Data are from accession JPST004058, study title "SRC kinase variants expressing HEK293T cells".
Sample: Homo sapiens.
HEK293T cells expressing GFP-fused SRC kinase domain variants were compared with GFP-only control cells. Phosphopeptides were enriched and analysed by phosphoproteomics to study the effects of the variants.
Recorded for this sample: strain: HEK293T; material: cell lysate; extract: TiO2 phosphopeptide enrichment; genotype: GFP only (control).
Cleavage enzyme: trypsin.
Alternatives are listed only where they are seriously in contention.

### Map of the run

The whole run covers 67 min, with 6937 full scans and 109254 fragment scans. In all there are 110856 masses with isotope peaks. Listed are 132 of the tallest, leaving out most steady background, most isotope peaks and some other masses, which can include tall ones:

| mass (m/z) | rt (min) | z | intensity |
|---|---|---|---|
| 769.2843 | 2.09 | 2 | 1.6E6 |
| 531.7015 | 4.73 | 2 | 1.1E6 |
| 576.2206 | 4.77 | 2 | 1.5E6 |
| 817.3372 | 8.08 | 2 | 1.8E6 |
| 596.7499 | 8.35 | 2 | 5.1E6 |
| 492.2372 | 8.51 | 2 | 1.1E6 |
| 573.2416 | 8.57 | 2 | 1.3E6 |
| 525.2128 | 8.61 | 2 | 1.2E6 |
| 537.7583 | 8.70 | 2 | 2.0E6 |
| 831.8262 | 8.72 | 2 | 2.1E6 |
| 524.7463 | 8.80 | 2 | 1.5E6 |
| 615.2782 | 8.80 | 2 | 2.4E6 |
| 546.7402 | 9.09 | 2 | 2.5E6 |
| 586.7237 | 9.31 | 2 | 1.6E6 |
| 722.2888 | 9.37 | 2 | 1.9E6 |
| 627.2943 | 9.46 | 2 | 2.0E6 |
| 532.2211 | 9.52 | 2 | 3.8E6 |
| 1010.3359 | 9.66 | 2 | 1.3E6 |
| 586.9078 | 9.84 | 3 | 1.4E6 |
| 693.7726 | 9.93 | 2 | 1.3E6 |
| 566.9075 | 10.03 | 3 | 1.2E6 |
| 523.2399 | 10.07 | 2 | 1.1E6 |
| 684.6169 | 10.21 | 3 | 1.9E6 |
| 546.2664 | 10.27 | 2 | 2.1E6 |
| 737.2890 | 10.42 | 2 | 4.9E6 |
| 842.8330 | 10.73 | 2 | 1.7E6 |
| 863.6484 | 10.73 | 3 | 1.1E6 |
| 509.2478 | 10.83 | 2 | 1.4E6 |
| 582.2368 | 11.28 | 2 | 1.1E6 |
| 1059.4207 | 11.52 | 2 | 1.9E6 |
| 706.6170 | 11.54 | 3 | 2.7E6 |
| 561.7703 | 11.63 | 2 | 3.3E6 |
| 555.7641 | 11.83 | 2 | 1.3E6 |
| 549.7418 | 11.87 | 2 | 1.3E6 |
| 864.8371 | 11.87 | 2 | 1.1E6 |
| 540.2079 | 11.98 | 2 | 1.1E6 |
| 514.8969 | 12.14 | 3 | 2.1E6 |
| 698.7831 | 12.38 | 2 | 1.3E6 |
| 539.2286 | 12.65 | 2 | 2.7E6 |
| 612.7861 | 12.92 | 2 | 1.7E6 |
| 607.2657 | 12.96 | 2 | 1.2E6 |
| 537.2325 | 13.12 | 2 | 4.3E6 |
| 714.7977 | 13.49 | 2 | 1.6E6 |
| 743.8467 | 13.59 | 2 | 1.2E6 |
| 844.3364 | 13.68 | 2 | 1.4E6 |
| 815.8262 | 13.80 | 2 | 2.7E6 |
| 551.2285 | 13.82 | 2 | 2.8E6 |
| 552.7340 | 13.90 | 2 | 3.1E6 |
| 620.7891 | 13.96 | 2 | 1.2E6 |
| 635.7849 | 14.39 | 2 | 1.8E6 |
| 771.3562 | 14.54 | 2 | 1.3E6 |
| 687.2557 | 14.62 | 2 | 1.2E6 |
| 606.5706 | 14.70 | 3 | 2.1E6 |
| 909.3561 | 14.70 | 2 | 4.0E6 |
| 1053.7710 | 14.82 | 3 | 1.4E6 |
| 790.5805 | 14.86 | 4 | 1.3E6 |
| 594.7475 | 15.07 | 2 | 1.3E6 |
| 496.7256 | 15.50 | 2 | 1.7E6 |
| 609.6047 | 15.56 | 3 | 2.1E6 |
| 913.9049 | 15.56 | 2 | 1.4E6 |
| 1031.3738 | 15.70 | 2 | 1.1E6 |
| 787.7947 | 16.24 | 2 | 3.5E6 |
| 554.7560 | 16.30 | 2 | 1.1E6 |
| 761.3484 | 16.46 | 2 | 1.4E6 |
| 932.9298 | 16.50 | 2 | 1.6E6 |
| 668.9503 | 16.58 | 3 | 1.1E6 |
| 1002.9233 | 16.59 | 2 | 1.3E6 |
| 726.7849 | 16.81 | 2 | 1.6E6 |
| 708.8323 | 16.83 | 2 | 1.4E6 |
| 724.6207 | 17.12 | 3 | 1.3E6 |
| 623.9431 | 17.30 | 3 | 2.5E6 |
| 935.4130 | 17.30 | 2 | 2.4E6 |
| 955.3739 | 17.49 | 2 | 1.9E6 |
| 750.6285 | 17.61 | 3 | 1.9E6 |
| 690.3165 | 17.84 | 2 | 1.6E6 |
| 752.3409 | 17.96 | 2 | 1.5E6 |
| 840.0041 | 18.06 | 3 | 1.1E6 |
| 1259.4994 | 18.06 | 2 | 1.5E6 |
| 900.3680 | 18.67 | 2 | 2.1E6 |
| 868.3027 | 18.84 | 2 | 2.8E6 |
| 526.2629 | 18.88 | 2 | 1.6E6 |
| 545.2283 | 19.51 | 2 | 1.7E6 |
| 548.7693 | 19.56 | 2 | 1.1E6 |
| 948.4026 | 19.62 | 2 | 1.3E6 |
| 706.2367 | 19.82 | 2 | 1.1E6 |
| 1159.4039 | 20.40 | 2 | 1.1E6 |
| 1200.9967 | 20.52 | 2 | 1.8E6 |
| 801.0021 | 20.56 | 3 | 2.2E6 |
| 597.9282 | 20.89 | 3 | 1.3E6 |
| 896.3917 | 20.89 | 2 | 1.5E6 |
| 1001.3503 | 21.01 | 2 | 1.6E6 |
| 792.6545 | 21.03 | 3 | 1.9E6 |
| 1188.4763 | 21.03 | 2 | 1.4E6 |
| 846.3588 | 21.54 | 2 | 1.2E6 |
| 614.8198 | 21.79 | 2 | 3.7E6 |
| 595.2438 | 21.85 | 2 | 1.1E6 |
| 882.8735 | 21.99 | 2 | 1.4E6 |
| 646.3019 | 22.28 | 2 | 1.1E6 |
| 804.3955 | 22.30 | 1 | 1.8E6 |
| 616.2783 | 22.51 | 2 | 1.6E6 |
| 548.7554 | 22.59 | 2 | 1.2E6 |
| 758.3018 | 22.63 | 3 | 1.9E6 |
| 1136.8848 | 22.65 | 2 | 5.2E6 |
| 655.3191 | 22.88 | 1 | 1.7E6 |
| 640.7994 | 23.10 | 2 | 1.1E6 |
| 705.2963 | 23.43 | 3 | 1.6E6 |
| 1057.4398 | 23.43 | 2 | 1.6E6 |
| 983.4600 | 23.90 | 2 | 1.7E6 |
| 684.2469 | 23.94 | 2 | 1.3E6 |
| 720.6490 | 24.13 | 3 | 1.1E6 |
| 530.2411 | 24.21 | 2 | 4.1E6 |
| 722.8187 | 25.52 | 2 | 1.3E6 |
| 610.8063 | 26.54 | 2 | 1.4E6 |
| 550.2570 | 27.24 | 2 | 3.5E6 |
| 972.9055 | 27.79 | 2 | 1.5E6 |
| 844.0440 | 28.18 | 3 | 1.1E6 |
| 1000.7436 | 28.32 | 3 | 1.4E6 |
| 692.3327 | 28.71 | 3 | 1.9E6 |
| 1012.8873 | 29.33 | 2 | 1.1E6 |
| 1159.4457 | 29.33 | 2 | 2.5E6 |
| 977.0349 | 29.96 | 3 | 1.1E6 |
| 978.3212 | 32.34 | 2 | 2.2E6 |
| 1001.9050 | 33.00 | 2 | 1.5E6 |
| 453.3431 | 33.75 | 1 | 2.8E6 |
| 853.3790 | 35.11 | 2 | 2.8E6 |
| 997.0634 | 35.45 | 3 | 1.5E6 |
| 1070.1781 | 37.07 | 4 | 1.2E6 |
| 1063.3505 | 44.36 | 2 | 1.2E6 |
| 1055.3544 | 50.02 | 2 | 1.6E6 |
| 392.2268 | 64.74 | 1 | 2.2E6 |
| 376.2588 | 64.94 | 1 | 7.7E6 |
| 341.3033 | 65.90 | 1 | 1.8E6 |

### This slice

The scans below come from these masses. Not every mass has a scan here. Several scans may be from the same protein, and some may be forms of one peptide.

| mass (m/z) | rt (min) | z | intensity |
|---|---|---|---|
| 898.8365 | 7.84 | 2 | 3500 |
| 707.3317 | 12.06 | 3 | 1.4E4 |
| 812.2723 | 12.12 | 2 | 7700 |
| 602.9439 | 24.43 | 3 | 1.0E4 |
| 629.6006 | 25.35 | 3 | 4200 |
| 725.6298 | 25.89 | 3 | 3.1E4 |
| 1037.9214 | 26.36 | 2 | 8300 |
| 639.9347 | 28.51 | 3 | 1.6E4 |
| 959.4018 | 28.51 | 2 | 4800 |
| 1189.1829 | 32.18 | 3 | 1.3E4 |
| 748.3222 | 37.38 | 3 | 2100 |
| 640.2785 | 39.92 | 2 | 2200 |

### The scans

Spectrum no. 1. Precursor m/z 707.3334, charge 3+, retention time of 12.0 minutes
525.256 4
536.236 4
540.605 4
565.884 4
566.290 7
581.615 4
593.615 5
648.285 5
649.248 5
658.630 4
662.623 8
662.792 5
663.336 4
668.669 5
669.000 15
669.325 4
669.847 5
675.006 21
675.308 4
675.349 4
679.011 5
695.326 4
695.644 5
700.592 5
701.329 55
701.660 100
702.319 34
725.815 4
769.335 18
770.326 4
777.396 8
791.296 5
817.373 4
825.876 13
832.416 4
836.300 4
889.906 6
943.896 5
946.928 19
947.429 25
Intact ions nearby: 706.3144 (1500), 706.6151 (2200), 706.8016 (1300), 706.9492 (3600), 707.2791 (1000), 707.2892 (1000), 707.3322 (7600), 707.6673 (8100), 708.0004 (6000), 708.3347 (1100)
Likeliest peptide: QVNQISGAHNTSDKQT(+79.97)PSK
Confidence: doubtful, 30%
Next best: QVNQISGAHNTSDKQTPS(+79.97)K (doubtful, 20%); QVNQISGAHNTS(+79.97)DKQTPSK (doubtful, 15%); QVNQISGAHNT(+79.97)SDKQTPSK (doubtful, 5%)
From: Denticleless protein homolog (DTL, Q9NZJ0), if the peptide is right
Fragment matches, assuming the first: 525.26 b10++, 536.24 y9++, 566.29 b5-NH3, 701.33 prec-H2O+++, 701.66 prec-NH3+++, 725.82 y13++, 769.34 y14++, 825.88 y15++, 889.91 y16++, 946.93 y17++, 947.43 y17++ isotope

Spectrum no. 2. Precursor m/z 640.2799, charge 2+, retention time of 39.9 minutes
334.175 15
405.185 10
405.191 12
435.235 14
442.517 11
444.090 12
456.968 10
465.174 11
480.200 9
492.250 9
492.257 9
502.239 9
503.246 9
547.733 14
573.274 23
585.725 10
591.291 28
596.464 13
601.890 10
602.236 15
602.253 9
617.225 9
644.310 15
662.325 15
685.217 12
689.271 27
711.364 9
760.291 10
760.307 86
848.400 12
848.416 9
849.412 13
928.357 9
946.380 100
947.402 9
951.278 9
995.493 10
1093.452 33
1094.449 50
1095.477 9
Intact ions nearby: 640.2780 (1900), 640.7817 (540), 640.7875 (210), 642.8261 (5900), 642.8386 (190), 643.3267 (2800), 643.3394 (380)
Likeliest peptide: SVFWASS(+79.97)PYR
Confidence: confident, 98%
From: Protein transport protein Sec16A (SEC16A, O15027)
Fragment matches: 334.18 b3, 405.19 internal FWA, 435.24 y3, 465.17 y7-NH3++, 502.24 b4-H2O, 573.27 b5-H2O, 591.29 b5, 602.24 y4, 662.33 y6-H3PO4, 689.27 y5, 760.31 y6, 848.40 y7-H3PO4, 928.36 y7-H2O, 946.38 y7, 995.49 y8-H3PO4, 1093.45 y8

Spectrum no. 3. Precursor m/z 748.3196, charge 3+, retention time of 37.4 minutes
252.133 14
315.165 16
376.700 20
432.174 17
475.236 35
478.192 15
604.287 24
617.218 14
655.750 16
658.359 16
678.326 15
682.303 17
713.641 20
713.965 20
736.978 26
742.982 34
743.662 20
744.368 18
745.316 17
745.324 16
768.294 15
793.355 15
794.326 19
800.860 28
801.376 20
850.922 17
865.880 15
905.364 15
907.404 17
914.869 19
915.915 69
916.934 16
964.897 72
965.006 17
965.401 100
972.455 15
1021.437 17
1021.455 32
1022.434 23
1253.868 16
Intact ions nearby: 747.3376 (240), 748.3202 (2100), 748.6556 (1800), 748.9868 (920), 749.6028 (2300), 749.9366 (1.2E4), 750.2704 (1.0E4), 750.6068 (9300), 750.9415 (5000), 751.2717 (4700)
Likeliest peptide: NSITEIS(+79.97)DNEDDLLEYHR
Confidence: fairly confident, 90%
From: Pleckstrin homology-like domain family B member 1 (PHLDB1, Q86UU1)
Fragment matches: 315.17 b3, 475.24 y3, 604.29 y4, 800.86 y13-H3PO4++, 905.36 y14-H2O++, 915.92 y15-H3PO4++, 964.90 y15++, 965.40 y15++ isotope, 972.46 y16-H3PO4++, 1021.44 y16++

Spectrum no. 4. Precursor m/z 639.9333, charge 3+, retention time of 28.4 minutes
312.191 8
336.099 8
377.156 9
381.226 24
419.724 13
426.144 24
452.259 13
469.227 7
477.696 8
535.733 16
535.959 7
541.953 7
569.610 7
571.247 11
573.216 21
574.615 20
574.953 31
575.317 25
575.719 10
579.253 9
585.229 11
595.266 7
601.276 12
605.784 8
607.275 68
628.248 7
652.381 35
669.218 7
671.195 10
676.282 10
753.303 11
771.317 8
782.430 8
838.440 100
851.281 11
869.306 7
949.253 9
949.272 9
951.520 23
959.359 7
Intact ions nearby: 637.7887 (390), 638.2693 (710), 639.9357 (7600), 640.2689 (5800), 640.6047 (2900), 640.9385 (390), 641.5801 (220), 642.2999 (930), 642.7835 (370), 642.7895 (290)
Likeliest peptide: T(+79.97)RS(+79.97)PS(+79.97)PTLGESLAPHK
Confidence: fairly confident, 90%
From: Pleckstrin homology-like domain family B member 1 (PHLDB1, Q86UU1)
Fragment matches: 312.19 internal PTL, 336.10 b5-H3PO4++, 381.23 y3, 419.72 y8++, 452.26 y4, 575.32 y11++, 607.28 prec-H3PO4+++, 628.25 b11-H3PO4++, 652.38 y6, 671.20 b5-H3PO4, 838.44 y8, 869.31 b7-H3PO4, 949.25 b7-H2O, 951.52 y9

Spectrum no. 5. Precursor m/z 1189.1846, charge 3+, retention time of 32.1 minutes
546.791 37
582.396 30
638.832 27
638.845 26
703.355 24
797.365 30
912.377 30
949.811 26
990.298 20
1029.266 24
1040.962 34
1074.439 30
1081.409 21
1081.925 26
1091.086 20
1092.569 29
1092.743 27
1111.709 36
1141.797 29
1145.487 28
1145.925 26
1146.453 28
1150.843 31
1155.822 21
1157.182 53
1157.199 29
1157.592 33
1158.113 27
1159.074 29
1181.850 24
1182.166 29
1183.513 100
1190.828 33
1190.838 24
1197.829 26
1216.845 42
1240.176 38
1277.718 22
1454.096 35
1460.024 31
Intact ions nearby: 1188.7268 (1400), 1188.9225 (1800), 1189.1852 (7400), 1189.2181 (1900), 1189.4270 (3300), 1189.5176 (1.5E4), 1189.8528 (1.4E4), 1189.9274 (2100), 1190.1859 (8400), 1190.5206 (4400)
Likeliest peptide: QVLLKPQVS(+79.97)EDDDDS(+79.97)DTDEPSPPPASGAATPAR
Confidence: doubtful, 25%
Next best: QVLLKPQVS(+79.97)EDDDDSDT(+79.97)DEPSPPPASGAATPAR (doubtful, 10%); QVLLKPQVSEDDDDS(+79.97)DT(+79.97)DEPSPPPASGAATPAR (doubtful, 5%)
From: MLX-interacting protein (MLXIP, Q9HAP2), if the peptide is right
Fragment matches, assuming the first: 546.79 y12++, 582.40 b5, 638.83 y14++, 703.36 y15++, 1092.57 y12, 1183.51 prec-NH3+++

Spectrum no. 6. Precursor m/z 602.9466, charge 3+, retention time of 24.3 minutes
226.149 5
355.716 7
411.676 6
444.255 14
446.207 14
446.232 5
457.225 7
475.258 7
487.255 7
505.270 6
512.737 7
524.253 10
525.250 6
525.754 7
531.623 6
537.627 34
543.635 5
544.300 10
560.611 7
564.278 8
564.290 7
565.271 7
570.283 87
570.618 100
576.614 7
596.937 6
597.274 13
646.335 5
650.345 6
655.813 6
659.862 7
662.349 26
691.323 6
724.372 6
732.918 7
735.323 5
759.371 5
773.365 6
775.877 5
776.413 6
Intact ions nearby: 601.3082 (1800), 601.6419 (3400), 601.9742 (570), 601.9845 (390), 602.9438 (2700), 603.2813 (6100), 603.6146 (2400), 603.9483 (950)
Likeliest peptide: RGSVSS(+79.97)VS(+79.97)PKPPSSFK
Confidence: doubtful, 20%
Next best: RGSVS(+79.97)SVS(+79.97)PKPPSSFK (doubtful, 15%); RGS(+79.97)VSSVS(+79.97)PKPPSSFK (doubtful, 10%); RGSVS(+79.97)S(+79.97)VSPKPPSSFK (doubtful, 5%)
From: Denticleless protein homolog (DTL, Q9NZJ0), if the peptide is right
Fragment matches, assuming the first: 411.68 b8-H3PO4++, 444.26 y8++, 487.26 b5, 524.25 b10-H3PO4++, 570.28 prec-H3PO4+++, 570.62 prec-H3PO4+++ isotope, 596.94 prec-H2O+++, 597.27 prec-NH3+++, 662.35 y6, 735.32 b7-H2O

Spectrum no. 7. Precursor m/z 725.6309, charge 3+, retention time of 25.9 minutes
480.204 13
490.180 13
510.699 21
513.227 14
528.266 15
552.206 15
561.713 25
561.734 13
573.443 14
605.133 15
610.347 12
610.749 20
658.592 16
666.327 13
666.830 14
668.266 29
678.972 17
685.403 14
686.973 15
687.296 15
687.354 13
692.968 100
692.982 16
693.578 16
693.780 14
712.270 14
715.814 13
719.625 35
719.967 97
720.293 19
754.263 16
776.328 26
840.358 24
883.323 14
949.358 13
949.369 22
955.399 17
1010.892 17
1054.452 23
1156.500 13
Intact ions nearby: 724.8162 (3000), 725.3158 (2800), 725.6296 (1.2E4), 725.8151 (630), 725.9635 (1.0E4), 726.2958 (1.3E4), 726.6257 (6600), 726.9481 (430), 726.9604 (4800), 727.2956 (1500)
Likeliest peptide: RVSS(+79.97)DEEHTVDSC(+57.02)ISDMK
Confidence: tentative, 50%
Next best: RVS(+79.97)SDEEHTVDSC(+57.02)ISDMK (tentative, 40%)
From: Ubiquitin carboxyl-terminal hydrolase 34 (USP34, Q70CQ2)
Fragment matches, assuming the first: 480.20 y4, 510.70 b8++, 552.21 b9-H2O++, 610.75 b10++, 668.27 b11++, 692.97 prec-H3PO4+++, 719.63 prec-H2O+++, 719.97 prec-NH3+++, 754.26 b6, 840.36 y7, 883.32 b7, 949.37 b16++, 955.40 y8, 1054.45 y9

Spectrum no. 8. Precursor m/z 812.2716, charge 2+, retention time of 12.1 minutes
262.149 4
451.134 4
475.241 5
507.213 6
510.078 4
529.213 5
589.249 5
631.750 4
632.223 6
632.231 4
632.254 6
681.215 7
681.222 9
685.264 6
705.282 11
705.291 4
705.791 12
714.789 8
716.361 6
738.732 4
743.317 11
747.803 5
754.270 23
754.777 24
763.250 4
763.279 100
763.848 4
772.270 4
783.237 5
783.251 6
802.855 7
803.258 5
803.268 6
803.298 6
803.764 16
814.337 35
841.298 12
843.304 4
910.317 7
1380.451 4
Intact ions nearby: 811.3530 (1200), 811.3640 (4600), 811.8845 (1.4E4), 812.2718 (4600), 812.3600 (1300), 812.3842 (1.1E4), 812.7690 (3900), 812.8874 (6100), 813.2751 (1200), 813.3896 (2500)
Likeliest peptide: FDHESS(+79.97)PGT(+79.97)DEDK
Confidence: fairly confident, 90%
Next best: FDHES(+79.97)SPGT(+79.97)DEDK (doubtful, 10%)
From: Peptidyl-prolyl cis-trans isomerase G (PPIG, Q13427)
Fragment matches, assuming the first: 529.21 b4, 589.25 y5-H3PO4, 632.23 y11-H3PO4++, 681.22 y11++, 685.26 b6-H3PO4, 738.73 y12++, 743.32 y7-H3PO4, 763.28 prec-H3PO4++, 783.24 b6, 803.26 prec-H2O++, 803.76 prec-NH3++, 841.30 y7, 910.32 y8-H3PO4

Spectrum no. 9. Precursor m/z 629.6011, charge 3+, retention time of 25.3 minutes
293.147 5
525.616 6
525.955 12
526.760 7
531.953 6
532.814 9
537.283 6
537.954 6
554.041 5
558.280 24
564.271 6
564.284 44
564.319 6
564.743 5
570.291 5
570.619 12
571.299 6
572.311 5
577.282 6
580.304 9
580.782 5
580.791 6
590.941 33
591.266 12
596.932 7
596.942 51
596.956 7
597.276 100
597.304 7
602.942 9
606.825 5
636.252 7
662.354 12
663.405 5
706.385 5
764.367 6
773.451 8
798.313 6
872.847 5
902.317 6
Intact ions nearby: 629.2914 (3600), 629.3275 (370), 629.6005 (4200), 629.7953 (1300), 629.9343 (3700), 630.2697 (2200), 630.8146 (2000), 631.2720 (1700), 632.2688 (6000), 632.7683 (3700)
Likeliest peptide: RGSVS(+79.97)S(+79.97)VS(+79.97)PKPPSSFK
Confidence: doubtful, 20%
Next best: RGS(+79.97)VSS(+79.97)VS(+79.97)PKPPSSFK (doubtful, 20%); RGS(+79.97)VS(+79.97)SVS(+79.97)PKPPSSFK (doubtful, 15%)
From: Denticleless protein homolog (DTL, Q9NZJ0), if the peptide is right
Fragment matches, assuming the first: 577.28 y10++, 596.94 prec-H3PO4+++, 597.28 prec-H3PO4+++ isotope, 636.25 b6-H3PO4, 662.35 y6, 902.32 b8-H3PO4

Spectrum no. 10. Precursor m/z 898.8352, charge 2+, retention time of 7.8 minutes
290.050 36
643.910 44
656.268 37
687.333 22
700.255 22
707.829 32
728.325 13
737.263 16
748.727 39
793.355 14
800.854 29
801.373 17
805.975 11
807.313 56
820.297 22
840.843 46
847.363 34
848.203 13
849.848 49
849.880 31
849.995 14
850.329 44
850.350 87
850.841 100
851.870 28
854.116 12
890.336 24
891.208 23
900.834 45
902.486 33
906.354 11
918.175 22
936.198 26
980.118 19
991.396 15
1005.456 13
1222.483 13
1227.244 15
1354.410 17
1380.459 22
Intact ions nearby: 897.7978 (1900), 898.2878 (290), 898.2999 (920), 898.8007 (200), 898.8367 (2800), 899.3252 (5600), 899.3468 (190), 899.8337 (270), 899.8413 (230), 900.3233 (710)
Likeliest peptide: SVAGKEDNT(+79.97)DT(+79.97)DQEK
Confidence: fairly confident, 90%
From: Kinesin-like protein KIF21A (KIF21A, Q7Z4S6)
Fragment matches: 687.33 b7, 700.26 y5, 801.37 b8, 849.85 prec-H3PO4++, 890.34 prec-NH3++, 1354.41 y10

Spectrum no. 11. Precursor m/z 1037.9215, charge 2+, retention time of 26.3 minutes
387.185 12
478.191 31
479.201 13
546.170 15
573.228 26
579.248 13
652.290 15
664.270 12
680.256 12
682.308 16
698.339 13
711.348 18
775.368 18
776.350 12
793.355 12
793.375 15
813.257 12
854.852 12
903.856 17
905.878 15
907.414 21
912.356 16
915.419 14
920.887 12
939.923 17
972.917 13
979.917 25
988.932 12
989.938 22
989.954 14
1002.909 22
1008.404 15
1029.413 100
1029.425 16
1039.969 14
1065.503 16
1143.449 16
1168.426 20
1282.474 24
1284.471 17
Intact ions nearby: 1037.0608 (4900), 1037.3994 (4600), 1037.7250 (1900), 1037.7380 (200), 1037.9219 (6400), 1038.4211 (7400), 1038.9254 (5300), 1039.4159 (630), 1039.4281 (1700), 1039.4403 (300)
Likeliest peptide: AYQDTTLNSSS(+79.97)EYC(+57.02)VEK
Confidence: doubtful, 35%
Next best: AYQDTTLNSSSEY(+79.97)C(+57.02)VEK (doubtful, 25%); AYQDTTLNSS(+79.97)SEYC(+57.02)VEK (doubtful, 20%); AYQDTTLNS(+79.97)SSEYC(+57.02)VEK (doubtful, 5%)
From: Putative pre-mRNA-splicing factor ATP-dependent RNA helicase DHX32 (DHX32, Q7L7V1)
Fragment matches, assuming the first: 478.19 b4, 579.25 b5, 775.37 b7-H2O, 776.35 b7-NH3, 793.38 b7, 907.41 b8, 912.36 y15-NH3++, 988.93 prec-H3PO4++, 1029.41 prec-NH3++, 1168.43 y9, 1282.47 y10

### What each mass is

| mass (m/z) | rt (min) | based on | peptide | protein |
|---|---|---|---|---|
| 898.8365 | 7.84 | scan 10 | SVAGKEDNT(+79.97)DT(+79.97)DQEK | KIF21A |
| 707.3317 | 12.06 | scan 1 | QVNQISGAHNTSDKQT(+79.97)PSK (only a guess) | DTL, if the peptide is right |
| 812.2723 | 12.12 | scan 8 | FDHESS(+79.97)PGT(+79.97)DEDK (site uncertain) | PPIG |
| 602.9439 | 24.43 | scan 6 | RGSVSS(+79.97)VS(+79.97)PKPPSSFK (only a guess) | DTL, if the peptide is right |
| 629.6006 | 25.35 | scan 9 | RGSVS(+79.97)S(+79.97)VS(+79.97)PKPPSSFK (only a guess) | DTL, if the peptide is right |
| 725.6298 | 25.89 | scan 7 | RVSS(+79.97)DEEHTVDSC(+57.02)ISDMK (site uncertain) | USP34 |
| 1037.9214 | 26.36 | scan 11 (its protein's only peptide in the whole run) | AYQDTTLNSSS(+79.97)EYC(+57.02)VEK (site uncertain) | DHX32 (rests on one peptide) |
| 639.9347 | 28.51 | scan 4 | T(+79.97)RS(+79.97)PS(+79.97)PTLGESLAPHK | PHLDB1 |
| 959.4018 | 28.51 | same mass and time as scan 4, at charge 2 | T(+79.97)RS(+79.97)PS(+79.97)PTLGESLAPHK | PHLDB1 |
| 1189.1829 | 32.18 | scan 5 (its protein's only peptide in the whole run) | QVLLKPQVS(+79.97)EDDDDS(+79.97)DTDEPSPPPASGAATPAR (only a guess) | MLXIP, if the peptide is right (rests on one peptide) |
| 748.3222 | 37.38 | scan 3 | NSITEIS(+79.97)DNEDDLLEYHR | PHLDB1 |
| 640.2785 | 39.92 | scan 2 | SVFWASS(+79.97)PYR | SEC16A |

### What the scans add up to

- Scans 3 and 4: 2 peptides of Pleckstrin homology-like domain family B member 1 (PHLDB1, Q86UU1). These scans cover residues 516-531 and 577-594 of its 1377 residues.